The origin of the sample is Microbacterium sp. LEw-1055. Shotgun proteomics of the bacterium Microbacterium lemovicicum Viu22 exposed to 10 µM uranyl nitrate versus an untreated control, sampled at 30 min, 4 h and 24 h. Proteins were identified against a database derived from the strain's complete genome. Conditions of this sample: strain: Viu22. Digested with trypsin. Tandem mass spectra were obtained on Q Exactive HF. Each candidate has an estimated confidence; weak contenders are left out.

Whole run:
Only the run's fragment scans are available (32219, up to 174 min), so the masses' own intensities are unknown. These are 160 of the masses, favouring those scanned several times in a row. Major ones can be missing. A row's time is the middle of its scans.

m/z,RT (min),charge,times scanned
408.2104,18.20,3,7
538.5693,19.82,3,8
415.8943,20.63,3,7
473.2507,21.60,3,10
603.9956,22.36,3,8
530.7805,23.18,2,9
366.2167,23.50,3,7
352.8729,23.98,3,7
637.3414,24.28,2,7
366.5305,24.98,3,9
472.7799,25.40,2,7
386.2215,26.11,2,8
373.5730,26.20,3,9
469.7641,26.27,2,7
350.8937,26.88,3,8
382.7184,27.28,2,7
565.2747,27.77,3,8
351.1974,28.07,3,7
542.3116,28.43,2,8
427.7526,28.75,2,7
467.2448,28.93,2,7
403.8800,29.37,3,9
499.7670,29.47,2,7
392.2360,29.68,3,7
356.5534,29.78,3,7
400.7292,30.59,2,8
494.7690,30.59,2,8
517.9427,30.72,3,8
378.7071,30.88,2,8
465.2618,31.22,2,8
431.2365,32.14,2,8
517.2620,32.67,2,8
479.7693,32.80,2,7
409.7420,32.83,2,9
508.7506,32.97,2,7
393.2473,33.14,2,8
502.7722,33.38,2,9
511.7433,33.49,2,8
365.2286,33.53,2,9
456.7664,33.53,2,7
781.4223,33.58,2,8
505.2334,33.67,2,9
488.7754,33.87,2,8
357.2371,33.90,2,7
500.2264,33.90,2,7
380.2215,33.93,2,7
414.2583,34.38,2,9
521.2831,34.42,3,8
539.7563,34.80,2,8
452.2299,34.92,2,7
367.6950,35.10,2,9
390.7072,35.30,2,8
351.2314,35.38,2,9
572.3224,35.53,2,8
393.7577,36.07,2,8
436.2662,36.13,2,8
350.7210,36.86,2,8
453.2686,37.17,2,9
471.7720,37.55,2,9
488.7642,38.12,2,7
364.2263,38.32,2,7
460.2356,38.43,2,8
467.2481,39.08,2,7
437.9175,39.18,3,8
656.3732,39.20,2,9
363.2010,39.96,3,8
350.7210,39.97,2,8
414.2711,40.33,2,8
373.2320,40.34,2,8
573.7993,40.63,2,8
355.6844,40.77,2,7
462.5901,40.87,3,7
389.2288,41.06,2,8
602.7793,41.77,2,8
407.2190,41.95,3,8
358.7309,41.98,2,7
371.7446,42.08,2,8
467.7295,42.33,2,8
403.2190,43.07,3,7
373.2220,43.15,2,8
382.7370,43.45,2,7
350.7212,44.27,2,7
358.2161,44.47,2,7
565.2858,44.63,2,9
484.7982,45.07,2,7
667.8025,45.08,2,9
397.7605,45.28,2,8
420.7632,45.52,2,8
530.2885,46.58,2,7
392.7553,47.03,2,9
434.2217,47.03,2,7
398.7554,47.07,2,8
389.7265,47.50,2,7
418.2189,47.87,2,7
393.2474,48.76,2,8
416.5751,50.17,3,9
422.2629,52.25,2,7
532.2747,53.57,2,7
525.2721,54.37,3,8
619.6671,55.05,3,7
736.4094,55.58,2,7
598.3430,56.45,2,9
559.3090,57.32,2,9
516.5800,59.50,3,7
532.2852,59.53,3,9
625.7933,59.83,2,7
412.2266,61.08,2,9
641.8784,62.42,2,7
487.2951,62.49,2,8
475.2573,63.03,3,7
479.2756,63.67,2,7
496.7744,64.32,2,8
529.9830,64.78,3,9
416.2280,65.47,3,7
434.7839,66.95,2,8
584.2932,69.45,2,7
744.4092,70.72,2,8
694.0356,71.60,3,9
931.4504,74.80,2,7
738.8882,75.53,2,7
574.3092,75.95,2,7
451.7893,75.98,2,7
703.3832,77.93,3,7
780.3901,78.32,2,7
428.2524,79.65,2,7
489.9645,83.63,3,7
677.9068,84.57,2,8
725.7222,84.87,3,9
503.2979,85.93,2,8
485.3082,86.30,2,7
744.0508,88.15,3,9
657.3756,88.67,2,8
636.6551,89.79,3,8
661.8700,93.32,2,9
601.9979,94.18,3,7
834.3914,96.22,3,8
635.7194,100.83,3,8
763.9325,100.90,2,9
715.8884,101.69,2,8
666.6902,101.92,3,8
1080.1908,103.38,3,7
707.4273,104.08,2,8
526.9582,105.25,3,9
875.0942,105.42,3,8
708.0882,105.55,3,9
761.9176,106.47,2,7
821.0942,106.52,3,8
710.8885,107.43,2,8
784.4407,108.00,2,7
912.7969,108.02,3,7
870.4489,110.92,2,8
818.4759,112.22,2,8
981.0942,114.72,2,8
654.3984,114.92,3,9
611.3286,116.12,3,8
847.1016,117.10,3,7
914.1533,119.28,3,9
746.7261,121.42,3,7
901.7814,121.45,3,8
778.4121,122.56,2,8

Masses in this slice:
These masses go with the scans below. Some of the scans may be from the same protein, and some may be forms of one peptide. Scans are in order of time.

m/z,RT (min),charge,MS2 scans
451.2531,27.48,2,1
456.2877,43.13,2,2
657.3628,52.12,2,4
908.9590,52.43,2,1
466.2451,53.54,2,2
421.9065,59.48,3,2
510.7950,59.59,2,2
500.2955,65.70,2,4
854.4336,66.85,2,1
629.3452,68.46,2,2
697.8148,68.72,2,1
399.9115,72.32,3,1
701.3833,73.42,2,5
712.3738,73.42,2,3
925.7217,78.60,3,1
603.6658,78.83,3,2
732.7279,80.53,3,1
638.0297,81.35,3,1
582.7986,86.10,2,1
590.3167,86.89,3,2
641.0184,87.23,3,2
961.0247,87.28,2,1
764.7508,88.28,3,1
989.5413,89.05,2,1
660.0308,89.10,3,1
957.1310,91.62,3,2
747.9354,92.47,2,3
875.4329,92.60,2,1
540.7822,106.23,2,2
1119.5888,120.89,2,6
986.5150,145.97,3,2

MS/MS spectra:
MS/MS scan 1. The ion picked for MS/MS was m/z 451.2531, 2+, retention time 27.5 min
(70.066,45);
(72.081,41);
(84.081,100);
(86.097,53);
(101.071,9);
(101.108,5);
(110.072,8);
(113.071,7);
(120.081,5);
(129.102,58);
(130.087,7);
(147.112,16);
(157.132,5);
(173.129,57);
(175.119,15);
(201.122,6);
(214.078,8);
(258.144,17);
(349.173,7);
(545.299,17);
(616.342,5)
Labelled peaks: 70.07 Imm-P; 72.08 Imm-V; 84.08 Imm-K-17; 101.11 Imm-K; 129.10 y1-18; 130.09 y1-17; 147.11 y1; 173.13 a2; 201.12 b2; 258.14 b3; 349.17 y3
Best hit: TVGVPVSDK
Match probability: 99%

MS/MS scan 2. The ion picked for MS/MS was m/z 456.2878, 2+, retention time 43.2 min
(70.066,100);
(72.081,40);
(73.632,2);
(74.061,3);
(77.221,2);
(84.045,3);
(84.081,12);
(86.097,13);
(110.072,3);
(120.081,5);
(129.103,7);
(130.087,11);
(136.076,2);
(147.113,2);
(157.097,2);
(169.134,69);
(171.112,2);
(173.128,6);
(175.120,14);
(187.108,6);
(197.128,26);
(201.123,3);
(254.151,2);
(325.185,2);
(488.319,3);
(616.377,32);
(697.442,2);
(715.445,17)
Labelled peaks: 70.07 Imm-P; 72.08 Imm-V; 74.06 Imm-T; 86.10 Imm-L/I; 129.10 int(VG-28); 157.10 int(VG); 169.13 a2; 175.12 y1; 197.13 b2; 254.15 int(PVG); 325.19 int(PVGA); 488.32 y4; 616.38 y6; 697.44 y7-18; 715.45 y7
Best hit: VPVGATLVR
Match probability: 98%

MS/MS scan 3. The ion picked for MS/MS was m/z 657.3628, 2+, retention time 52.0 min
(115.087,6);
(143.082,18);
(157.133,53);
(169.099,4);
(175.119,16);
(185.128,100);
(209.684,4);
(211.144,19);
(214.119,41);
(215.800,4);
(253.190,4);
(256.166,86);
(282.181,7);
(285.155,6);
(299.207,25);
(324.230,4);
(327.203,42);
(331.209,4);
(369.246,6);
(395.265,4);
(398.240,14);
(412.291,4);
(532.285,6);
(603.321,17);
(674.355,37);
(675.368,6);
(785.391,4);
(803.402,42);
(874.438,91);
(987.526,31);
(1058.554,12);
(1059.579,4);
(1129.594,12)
Labelled peaks: 115.09 int(AA-28); 143.08 int(AA); 157.13 a2; 175.12 y1; 185.13 b2; 214.12 int(AAA); 256.17 b3; 299.21 a4; 327.20 b4; 331.21 y3; 532.29 y5; 603.32 y6; 674.36 y7; 785.39 y8-18; 803.40 y8; 874.44 y9; 987.53 y10; 1058.55 y11; 1129.59 y12
Best hit: IAAALAEAANSGVR
Match probability: 99%

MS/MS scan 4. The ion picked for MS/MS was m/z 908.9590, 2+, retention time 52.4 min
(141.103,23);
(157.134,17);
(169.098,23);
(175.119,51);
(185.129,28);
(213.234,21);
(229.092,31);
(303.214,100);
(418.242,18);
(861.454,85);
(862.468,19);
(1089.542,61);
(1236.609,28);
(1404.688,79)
Labelled peaks: 141.10 int(PA-28); 157.13 a2; 169.10 int(PA); 175.12 y1; 185.13 b2; 229.09 int(NN); 303.21 y2; 418.24 y3; 861.45 y7; 1089.54 y9; 1236.61 y10; 1404.69 y12
Best hit: ALNNPAFNNPAFQDKR
Match probability: 99%

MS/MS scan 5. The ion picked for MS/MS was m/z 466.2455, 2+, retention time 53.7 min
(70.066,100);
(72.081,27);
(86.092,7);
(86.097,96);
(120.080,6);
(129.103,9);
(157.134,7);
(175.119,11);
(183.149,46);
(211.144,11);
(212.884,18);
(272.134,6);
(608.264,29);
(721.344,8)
Labelled peaks: 70.07 Imm-P; 86.10 Imm-L/I; 175.12 y1; 183.15 a2; 211.14 b2; 272.13 y2-17; 608.26 y5; 721.34 y6
Best hit: IPLGMMNR
Match probability: 90%

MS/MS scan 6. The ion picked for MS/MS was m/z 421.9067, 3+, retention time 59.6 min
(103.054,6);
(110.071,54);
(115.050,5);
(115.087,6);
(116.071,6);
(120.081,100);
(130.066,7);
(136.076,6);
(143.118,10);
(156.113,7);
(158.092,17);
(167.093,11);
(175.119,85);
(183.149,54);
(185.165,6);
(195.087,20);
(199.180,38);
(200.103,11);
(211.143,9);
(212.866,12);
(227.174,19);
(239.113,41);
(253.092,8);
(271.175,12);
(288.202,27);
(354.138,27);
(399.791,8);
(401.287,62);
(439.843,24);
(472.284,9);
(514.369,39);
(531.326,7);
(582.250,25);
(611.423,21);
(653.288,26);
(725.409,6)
Labelled peaks: 110.07 Imm-H; 158.09 y1-17; 175.12 y1; 183.15 int(PI-28); 199.18 int(IL-28); 211.14 int(PI); 227.17 int(IL); 239.11 b2; 253.09 int(HD); 271.18 y2-17; 288.20 y2; 354.14 b3; 401.29 y3; 514.37 y4; 582.25 b5; 611.42 y5; 653.29 b6
Best hit: THDLDAPILIR
Match probability: 99%

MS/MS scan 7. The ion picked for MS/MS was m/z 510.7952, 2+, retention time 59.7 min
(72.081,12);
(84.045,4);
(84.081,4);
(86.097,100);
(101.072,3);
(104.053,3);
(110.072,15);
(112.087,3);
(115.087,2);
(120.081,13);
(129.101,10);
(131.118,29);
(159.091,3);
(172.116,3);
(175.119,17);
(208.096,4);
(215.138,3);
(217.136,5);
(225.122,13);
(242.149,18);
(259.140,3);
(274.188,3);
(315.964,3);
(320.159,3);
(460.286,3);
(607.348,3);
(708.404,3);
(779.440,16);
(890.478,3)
Labelled peaks: 84.05 Imm-Q-17; 86.10 Imm-L/I; 101.07 Imm-Q; 112.09 Imm-R-17; 120.08 Imm-F; 175.12 y1; 215.14 int(LT); 225.12 b2-17; 242.15 b2; 259.14 y2-17; 320.16 int(ATF); 460.29 y4; 607.35 y5; 708.40 y6; 779.44 y7; 890.48 y8-17
Best hit: LQATFALTR
Match probability: 99%

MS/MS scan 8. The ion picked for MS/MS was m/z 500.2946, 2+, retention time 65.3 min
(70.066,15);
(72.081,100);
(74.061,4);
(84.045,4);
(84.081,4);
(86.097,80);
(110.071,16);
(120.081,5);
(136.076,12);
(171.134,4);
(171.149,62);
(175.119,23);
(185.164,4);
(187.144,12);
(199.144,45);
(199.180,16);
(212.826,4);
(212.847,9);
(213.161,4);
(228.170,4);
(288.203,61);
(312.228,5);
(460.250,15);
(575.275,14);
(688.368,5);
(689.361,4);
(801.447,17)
Labelled peaks: 72.08 Imm-V; 86.10 Imm-L/I; 171.15 a2; 175.12 y1; 185.16 int(VL-28); 199.14 b2; 213.16 int(VL); 288.20 y2; 312.23 b3; 460.25 y4; 575.28 y5; 688.37 y6; 801.45 y7
Best hit: VVLIDGDLR
Match probability: 99%

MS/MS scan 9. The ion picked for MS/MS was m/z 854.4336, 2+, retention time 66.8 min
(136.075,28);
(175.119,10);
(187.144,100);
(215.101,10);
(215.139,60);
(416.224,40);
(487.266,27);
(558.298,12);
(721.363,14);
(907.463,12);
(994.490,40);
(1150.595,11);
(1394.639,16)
Labelled peaks: 136.08 Imm-Y; 175.12 y1; 187.14 a2; 215.10 int(VD); 215.14 b2; 416.22 y4; 487.27 y5; 558.30 y6; 721.36 y7; 907.46 y9; 994.49 y10; 1150.60 y12; 1394.64 y14
Best hit: TIVDEGVSSVYAAPGSR
Match probability: 99%

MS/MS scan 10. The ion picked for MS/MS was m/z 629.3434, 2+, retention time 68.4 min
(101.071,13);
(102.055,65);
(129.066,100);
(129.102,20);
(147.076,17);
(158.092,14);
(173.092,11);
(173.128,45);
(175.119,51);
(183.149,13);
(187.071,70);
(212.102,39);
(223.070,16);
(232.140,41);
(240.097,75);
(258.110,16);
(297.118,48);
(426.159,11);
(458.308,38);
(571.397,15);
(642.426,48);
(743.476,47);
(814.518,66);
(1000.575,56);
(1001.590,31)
Labelled peaks: 101.07 Imm-Q; 102.06 a1; 158.09 y1-17; 173.09 int(AT); 175.12 y1; 187.07 int(GE); 232.14 y2; 240.10 b2-18; 258.11 b2; 297.12 b3-18; 426.16 b4-18; 458.31 y4; 571.40 y5; 642.43 y6; 743.48 y7; 814.52 y8; 1000.58 y10
Best hit: EQGEATALLLGR
Match probability: 99%

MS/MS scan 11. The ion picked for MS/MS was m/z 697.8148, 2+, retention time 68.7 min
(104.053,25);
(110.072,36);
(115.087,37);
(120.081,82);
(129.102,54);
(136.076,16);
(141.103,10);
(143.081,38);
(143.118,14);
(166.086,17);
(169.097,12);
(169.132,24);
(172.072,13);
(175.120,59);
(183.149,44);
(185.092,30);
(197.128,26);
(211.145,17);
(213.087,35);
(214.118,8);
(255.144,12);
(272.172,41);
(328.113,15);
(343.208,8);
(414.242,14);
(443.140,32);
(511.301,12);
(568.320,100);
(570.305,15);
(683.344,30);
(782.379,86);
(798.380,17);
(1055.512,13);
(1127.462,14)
Labelled peaks: 120.08 Imm-F; 143.12 a2; 175.12 y1; 328.11 int(PDD); 443.14 int(PDDD); 570.31 y4; 782.38 y6; 1127.46 y9
Best hit: VAPDDDPDFFTR
Match probability: 75%
Runners-up: none of these (confidence 25%)

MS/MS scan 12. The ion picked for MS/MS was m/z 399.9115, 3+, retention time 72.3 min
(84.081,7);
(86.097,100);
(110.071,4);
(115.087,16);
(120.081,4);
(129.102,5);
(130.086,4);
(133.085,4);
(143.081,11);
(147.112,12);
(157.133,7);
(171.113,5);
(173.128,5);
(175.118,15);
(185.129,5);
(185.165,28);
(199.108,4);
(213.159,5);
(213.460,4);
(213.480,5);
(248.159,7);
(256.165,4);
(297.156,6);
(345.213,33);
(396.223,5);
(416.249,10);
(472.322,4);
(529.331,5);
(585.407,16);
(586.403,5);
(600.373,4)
Labelled peaks: 84.08 Imm-K-17; 86.10 Imm-L/I; 115.09 a2; 129.10 y1-18; 130.09 y1-17; 143.08 b2; 147.11 y1; 157.13 int(LA-28); 171.11 int(PT-28); 185.13 int(LA); 185.17 int(VL-28); 199.11 int(PT); 213.16 int(VL); 248.16 y2; 256.17 y5-18(2+); 297.16 b4-18; 345.21 y3; 396.22 b5-18; 416.25 y4; 529.33 y5; 600.37 y6
Best hit: AAATVLAALAPTK
Match probability: 99%

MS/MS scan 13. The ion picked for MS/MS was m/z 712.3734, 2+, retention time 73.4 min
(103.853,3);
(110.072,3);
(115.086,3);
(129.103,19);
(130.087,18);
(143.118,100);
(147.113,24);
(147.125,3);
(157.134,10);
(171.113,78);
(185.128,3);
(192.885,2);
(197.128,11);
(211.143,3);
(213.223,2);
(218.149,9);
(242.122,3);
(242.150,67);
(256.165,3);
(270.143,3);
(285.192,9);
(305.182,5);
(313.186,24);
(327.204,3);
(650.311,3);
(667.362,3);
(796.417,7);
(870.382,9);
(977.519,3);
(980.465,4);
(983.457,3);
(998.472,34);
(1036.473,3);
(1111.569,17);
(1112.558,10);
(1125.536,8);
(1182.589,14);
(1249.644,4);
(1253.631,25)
Labelled peaks: 129.10 y1-18; 130.09 y1-17; 143.12 a2; 147.11 y1; 157.13 int(AI-28); 171.11 b2; 185.13 int(AI); 218.15 y2; 242.15 b3; 256.17 int(AAI); 285.19 a4; 305.18 y3; 313.19 b4; 796.42 y7; 980.47 y9-18; 998.47 y9; 1111.57 y10; 1182.59 y11; 1253.63 y12
Best hit: AVAAISDELLNSAK with a sodium ion in place of a proton (+21.982 Da); the site is not settled
Match probability: 90%

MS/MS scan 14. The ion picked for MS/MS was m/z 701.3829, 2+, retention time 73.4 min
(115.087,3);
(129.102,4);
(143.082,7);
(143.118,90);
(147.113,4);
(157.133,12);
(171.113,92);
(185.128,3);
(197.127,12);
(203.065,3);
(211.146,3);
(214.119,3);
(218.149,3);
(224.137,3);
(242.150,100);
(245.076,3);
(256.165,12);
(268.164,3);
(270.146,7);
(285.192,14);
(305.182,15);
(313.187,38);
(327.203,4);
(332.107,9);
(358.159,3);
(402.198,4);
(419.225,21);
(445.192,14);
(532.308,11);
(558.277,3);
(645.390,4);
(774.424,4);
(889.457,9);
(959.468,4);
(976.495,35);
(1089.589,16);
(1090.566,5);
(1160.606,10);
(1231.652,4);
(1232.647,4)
Relative to scan 13, this peptide measures about 21.98 Da lighter. The peaks in common include that scan's b2, b3, b4, y1, y2 and y3. Shifted by that mass: scan 13's y9 to 976.50, y10 to 1089.59, y11 to 1160.61, y12 to 1231.65.
Labelled peaks: 115.09 int(AA-28); 129.10 y1-18; 143.08 int(AA); 143.12 a2; 147.11 y1; 157.13 int(AI-28); 171.11 b2; 185.13 int(AI); 203.07 int(SD); 218.15 y2; 224.14 b3-18; 242.15 b3; 245.08 int(DE); 256.17 int(AAI); 285.19 a4; 305.18 y3; 313.19 b4; 332.11 int(SDE); 358.16 int(DEL); 402.20 y4-17; 419.23 y4; 445.19 int(ISDE); 532.31 y5; 645.39 y6; 889.46 y8; 959.47 y9-17; 976.50 y9; 1089.59 y10; 1160.61 y11; 1231.65 y12; 1232.65 y12 M+1
Best hit: AVAAISDELLNSAK
Match probability: 99%

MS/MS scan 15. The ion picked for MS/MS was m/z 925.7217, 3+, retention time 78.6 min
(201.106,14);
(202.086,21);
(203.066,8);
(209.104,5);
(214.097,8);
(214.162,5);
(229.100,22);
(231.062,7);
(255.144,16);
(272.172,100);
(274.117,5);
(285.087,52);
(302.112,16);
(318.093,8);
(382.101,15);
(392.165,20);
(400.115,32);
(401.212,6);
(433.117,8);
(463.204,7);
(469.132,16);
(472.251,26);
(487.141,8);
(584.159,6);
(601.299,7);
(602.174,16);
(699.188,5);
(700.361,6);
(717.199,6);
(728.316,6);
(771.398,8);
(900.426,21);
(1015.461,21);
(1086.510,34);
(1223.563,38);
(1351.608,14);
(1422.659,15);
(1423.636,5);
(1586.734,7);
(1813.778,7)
Labelled peaks: 201.11 int(PM-28); 203.07 int(DS); 209.10 int(HA); 229.10 int(PM); 231.06 int(DD); 255.14 y2-17; 272.17 y2; 274.12 a2; 302.11 b2; 318.09 int(DDS); 392.17 int(PMY); 401.21 y3; 433.12 int(DDSD); 472.25 y4; 601.30 y5; 700.36 y6; 728.32 int(PMYAQH); 771.40 y7; 900.43 y8; 1015.46 y9; 1086.51 y10; 1223.56 y11; 1351.61 y12; 1422.66 y13
Best hit: WDDSDDLDPMYAQHADEAVEAEPR
Match probability: 99%

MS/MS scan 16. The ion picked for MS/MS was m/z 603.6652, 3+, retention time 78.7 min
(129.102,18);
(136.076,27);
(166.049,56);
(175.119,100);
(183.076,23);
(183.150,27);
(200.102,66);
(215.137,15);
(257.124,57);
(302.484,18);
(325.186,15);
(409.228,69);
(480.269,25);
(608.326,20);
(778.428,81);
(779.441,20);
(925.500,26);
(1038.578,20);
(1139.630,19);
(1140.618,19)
Labelled peaks: 175.12 y1; 183.08 b2-17; 200.10 b2; 215.14 int(TL); 257.12 b3; 409.23 y3; 480.27 y4; 608.33 y5; 778.43 y7; 925.50 y8; 1038.58 y9; 1139.63 y10
Best hit: AQGAQTLTLFGLQAPHR
Match probability: 99%

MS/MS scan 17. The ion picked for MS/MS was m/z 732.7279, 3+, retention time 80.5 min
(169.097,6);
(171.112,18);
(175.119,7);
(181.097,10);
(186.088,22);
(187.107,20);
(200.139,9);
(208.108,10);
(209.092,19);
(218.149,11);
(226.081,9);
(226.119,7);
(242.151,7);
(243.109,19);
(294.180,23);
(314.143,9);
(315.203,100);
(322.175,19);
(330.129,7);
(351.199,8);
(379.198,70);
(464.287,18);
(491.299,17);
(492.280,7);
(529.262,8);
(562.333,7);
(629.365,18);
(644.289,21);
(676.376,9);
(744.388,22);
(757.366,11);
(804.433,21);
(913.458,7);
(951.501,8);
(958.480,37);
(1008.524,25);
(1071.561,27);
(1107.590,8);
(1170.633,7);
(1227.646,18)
Labelled peaks: 169.10 int(PA); 171.11 int(IG); 186.09 int(AN); 200.14 y2-18; 208.11 b2-18; 209.09 b2-17; 218.15 y2; 226.12 b2; 242.15 int(GLA); 243.11 int(NQ); 314.14 int(ANQ); 315.20 y3; 322.18 b3-17; 330.13 int(DVD); 379.20 b4-17; 491.30 b5-18; 492.28 b5-17; 562.33 b6-18; 629.37 y6; 676.38 b7-18; 744.39 y7; 804.43 b8-18; 951.50 b9-18; 958.48 y9; 1008.52 b10-18; 1071.56 y10; 1107.59 b11-18; 1170.63 y11; 1227.65 y12
Best hit: QPIGLANQFGVIDVDAKDPAK
Match probability: 90%

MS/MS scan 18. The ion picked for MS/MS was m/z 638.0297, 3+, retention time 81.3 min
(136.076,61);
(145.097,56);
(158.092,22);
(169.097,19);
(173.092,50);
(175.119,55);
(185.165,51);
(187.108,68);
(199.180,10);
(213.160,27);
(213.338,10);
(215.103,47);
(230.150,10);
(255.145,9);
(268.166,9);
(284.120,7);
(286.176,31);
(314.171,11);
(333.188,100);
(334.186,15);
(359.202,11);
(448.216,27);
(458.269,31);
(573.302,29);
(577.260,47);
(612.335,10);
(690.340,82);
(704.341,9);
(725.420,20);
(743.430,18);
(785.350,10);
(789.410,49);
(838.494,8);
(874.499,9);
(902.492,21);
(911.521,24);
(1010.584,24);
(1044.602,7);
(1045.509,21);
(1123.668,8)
Labelled peaks: 145.10 a2; 158.09 y1-17; 169.10 int(PA); 173.09 b2; 175.12 y1; 185.17 int(VL-28); 213.16 int(VL); 230.15 int(TK); 268.17 b3-18; 286.18 b3; 333.19 y3; 448.22 y4; 577.26 y5; 690.34 y6; 725.42 b7-18; 743.43 b7; 789.41 y7; 902.49 y8; 911.52 b9; 1010.58 b10; 1123.67 b11
Best hit: TALITKDPAVLVLEDGTR
Match probability: 99%

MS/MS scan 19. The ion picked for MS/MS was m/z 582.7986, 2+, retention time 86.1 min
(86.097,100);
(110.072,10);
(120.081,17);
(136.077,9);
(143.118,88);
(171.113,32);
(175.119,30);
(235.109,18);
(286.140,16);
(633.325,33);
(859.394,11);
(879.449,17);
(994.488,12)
Labelled peaks: 86.10 Imm-L/I; 120.08 Imm-F; 143.12 a2; 171.11 b2; 175.12 y1; 286.14 b3; 633.33 y5; 879.45 y7; 994.49 y8
Best hit: GIDFVSELER
Match probability: 90%

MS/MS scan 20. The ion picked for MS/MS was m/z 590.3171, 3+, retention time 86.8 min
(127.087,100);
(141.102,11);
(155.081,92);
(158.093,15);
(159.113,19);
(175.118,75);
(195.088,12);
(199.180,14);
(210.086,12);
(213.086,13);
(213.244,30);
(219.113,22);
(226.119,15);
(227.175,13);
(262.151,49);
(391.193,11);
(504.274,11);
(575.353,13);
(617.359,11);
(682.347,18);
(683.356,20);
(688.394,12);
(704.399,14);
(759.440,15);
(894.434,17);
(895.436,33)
Labelled peaks: 127.09 a2; 155.08 b2; 158.09 y1-17; 175.12 y1; 195.09 int(GH); 199.18 int(IL-28); 219.11 int(AF); 226.12 b3; 227.18 int(IL); 262.15 y2; 575.35 y5; 704.40 y6
Best hit: GPAFASVQGHLESILSR
Match probability: 90%
Likely co-fragmented peptide: RPLAEDPDIAALLESR/3 at m/z 589.32, with 391.19 y3; 617.36 y5; 759.44 y7; 894.43 b8

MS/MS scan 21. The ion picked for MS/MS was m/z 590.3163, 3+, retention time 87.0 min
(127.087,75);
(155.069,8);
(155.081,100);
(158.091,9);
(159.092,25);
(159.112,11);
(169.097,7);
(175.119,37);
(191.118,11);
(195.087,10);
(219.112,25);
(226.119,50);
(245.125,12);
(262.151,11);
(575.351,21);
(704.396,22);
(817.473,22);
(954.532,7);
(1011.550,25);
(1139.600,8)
Same precursor as scan 20 and at about the same time. The peaks in common include that scan's b2, b3, y1, y2, y5 and y6.
Labelled peaks: 127.09 a2; 155.08 b2; 158.09 y1-17; 169.10 int(PA); 175.12 y1; 191.12 int(AF-28); 195.09 int(GH); 219.11 int(AF); 226.12 b3; 245.13 y2-17; 262.15 y2; 575.35 y5; 704.40 y6; 817.47 y7; 954.53 y8; 1011.55 y9; 1139.60 y10
Best hit: GPAFASVQGHLESILSR
Match probability: 99%

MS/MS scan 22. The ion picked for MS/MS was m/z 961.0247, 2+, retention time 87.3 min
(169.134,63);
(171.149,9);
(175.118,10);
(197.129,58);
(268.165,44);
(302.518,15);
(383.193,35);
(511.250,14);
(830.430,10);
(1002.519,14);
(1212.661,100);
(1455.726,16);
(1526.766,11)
Labelled peaks: 169.13 int(VP-28); 171.15 a2; 175.12 y1; 197.13 int(VP); 268.17 int(PVA); 383.19 int(PVAD); 511.25 int(PVADQ); 830.43 y8; 1002.52 y10; 1212.66 y12; 1455.73 y14; 1526.77 y15
Best hit: VVPVADQPLATAAIEEAAR
Match probability: 90%

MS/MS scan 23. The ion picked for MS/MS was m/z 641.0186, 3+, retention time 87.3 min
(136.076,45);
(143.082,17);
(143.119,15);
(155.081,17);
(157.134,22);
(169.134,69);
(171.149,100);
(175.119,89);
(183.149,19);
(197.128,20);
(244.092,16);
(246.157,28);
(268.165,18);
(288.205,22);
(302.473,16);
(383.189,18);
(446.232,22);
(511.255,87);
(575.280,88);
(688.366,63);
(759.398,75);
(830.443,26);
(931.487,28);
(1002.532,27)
The same neutral mass as scan 22, at another charge and at about the same time. Recurring here: scan 22's y1, y8 and y10.
Labelled peaks: 143.08 int(AA); 169.13 int(VP-28); 171.15 a2; 175.12 y1; 197.13 int(VP); 244.09 int(DQ); 246.16 y2; 268.17 int(PVA); 446.23 y4; 511.26 int(PVADQ); 575.28 y5; 688.37 y6; 759.40 y7; 830.44 y8; 931.49 y9; 1002.53 y10
Best hit: VVPVADQPLATAAIEEAAR
Match probability: 99%

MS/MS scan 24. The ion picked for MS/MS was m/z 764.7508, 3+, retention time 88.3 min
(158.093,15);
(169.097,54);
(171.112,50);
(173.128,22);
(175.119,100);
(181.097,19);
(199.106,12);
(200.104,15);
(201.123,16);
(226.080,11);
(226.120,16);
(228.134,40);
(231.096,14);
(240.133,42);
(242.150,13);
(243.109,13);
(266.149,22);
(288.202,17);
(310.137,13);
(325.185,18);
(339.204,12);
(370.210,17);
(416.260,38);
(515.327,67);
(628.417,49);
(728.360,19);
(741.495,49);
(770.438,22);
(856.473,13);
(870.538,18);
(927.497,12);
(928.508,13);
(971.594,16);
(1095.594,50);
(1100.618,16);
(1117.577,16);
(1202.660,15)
Labelled peaks: no ion series assigned
Best hit: unknown

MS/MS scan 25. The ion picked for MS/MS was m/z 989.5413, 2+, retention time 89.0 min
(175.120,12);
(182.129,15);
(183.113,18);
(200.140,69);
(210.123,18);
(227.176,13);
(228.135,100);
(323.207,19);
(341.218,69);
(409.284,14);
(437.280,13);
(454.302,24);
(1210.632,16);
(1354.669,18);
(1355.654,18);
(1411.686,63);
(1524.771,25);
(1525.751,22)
Labelled peaks: 175.12 y1; 200.14 a2; 210.12 b2-18; 227.18 int(II); 228.14 b2; 323.21 b3-18; 341.22 b3; 437.28 b4-17; 454.30 b4; 1210.63 y12; 1354.67 y14; 1411.69 y15; 1524.77 y16
Best hit: QVIIIGSGPAGYTAAVYAAR
Match probability: 90%

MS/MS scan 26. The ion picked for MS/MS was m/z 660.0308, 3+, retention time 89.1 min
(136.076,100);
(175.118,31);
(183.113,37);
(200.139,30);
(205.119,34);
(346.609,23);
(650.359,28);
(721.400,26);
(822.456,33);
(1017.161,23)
Labelled peaks: 136.08 Imm-Y; 175.12 y1; 200.14 a2; 650.36 y6; 721.40 y7; 822.46 y8
Best hit: QVIIIGSGPAGYTAAVYAAR
Match probability: 60%
Runners-up: none of these (confidence 40%)

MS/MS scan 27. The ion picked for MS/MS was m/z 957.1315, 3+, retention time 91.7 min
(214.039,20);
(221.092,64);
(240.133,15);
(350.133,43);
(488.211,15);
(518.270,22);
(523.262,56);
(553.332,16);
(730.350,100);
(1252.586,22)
Labelled peaks: 221.09 b2; 240.13 int(PAA); 350.13 b3; 488.21 int(PAGFD); 518.27 y5; 523.26 int(PRPGD); 553.33 int(PAASLL); 730.35 y7; 1252.59 y12
Best hit: GYEVEPAASLLPAGFDPRPGDPDNSAAR
Match probability: 60%
Runners-up: none of these (confidence 40%)

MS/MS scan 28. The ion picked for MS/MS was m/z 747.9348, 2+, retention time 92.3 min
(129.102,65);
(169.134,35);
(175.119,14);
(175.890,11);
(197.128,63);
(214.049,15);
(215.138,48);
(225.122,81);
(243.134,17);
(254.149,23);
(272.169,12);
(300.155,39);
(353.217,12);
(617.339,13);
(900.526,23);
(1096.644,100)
Labelled peaks: 169.13 int(VP-28); 175.12 y1; 197.13 int(VP); 215.14 a2; 225.12 b2-18; 243.13 b2; 254.15 int(GVP); 300.16 b3; 353.22 int(GVPV); 617.34 y5; 900.53 y8; 1096.64 y10
Best hit: ELGVPVVALSQLNR
Match probability: 90%

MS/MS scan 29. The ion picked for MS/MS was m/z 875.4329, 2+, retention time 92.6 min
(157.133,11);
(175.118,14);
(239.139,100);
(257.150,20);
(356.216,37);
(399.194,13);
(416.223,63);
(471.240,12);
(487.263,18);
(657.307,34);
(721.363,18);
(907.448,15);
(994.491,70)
Compared with scan 9, the neutral mass is about 42.00 Da heavier. The peaks in common include scan 9's y1, y4, y5, y7, y9 and y10.
Labelled peaks: 175.12 y1; 239.14 b2-18; 257.15 b2; 356.22 b3; 399.19 y4-17; 416.22 y4; 471.24 b4; 487.26 y5; 657.31 b6; 721.36 y7; 907.45 y9; 994.49 y10
Best hit: (ac)-TIVDEGVSSVYAAPGSR
Match probability: 99%

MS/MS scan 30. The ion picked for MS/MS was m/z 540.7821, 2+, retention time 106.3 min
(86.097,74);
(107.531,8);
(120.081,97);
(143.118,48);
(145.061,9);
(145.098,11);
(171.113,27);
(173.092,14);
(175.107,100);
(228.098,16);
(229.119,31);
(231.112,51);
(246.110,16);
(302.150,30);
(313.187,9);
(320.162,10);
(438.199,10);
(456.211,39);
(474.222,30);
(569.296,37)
Labelled peaks: 86.10 Imm-L/I; 120.08 Imm-F; 143.12 int(AV-28); 145.06 b2; 145.10 int(TA-28); 171.11 int(AV); 173.09 int(TA); 175.11 y2; 228.10 b3-18; 229.12 int(ID); 246.11 b3; 302.15 int(FTA-18); 320.16 int(FTA); 456.21 b5-18; 474.22 b5; 569.30 b6-18
Best hit: SGTIDIFTAVG
Match probability: 90%

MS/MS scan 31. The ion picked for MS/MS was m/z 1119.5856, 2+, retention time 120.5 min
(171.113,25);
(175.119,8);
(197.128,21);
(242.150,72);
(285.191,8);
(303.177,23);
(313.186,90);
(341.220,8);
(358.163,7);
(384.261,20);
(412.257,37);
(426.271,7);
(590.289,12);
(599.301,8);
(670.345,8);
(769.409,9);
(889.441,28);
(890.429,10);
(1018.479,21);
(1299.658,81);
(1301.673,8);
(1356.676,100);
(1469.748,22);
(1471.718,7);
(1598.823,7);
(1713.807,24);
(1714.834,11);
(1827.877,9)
Labelled peaks: 171.11 b2; 175.12 y1; 242.15 b3; 285.19 a4; 303.18 y2; 313.19 b4; 341.22 int(VAAV); 358.16 int(IDE); 384.26 a5; 412.26 b5; 590.29 y5; 769.41 b8; 889.44 y8; 1018.48 y9; 1299.66 y12; 1356.68 y13; 1469.75 y14
Best hit: AVAAVIDELGPAIEGLEASEQR
Match probability: 99%

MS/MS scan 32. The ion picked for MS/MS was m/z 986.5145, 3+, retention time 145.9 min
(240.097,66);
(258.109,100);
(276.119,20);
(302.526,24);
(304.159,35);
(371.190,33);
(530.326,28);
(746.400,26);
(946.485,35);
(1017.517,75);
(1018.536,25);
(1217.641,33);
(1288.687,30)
Labelled peaks: 258.11 b3-18; 276.12 b3; 304.16 y2; 371.19 b4-18; 530.33 y4; 746.40 y6; 946.49 y8; 1017.52 y9; 1217.64 y11; 1288.69 y12
Best hit: STSIPLSVTAQAEEAALASLAAESELLER
Match probability: 90%

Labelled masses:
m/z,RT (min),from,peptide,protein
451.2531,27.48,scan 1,TVGVPVSDK,-
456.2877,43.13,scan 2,VPVGATLVR,phzE1
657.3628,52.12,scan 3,IAAALAEAANSGVR,-
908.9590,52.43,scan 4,ALNNPAFNNPAFQDKR,-
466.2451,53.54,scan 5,IPLGMMNR,-
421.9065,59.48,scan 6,THDLDAPILIR,phzE1
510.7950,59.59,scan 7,LQATFALTR,-
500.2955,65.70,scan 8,VVLIDGDLR,-
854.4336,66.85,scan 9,TIVDEGVSSVYAAPGSR,-
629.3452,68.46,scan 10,EQGEATALLLGR,-
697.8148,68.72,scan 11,VAPDDDPDFFTR (uncertain),-
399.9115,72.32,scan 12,AAATVLAALAPTK,-
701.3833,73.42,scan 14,AVAAISDELLNSAK,-
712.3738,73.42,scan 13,"AVAAISDELLNSAK and a sodium ion in place of a proton (+21.982 Da), position not fixed by the fragments",-
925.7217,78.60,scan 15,WDDSDDLDPMYAQHADEAVEAEPR,-
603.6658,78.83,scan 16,AQGAQTLTLFGLQAPHR,-
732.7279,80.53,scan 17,QPIGLANQFGVIDVDAKDPAK,-
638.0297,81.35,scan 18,TALITKDPAVLVLEDGTR,-
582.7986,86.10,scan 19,GIDFVSELER,-
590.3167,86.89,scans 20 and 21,GPAFASVQGHLESILSR,phzE1
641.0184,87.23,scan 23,VVPVADQPLATAAIEEAAR,-
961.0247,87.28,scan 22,VVPVADQPLATAAIEEAAR,-
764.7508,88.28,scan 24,unlabelled,-
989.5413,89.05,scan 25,QVIIIGSGPAGYTAAVYAAR,-
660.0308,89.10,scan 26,QVIIIGSGPAGYTAAVYAAR (uncertain),-
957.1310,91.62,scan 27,GYEVEPAASLLPAGFDPRPGDPDNSAAR (uncertain),-
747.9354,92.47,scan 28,ELGVPVVALSQLNR,-
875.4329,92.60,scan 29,(ac)-TIVDEGVSSVYAAPGSR,-
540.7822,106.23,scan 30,SGTIDIFTAVG,-
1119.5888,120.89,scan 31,AVAAVIDELGPAIEGLEASEQR,-
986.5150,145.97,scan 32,STSIPLSVTAQAEEAALASLAAESELLER,-

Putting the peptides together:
- Scans 2, 6, 20 and 21: 3 peptides of anthranilate synthase (phzE1, A0A4Y3QI58, Microbacterium testaceum). These scans cover residues 335-345, 356-364 and 629-645 of its 659 residues.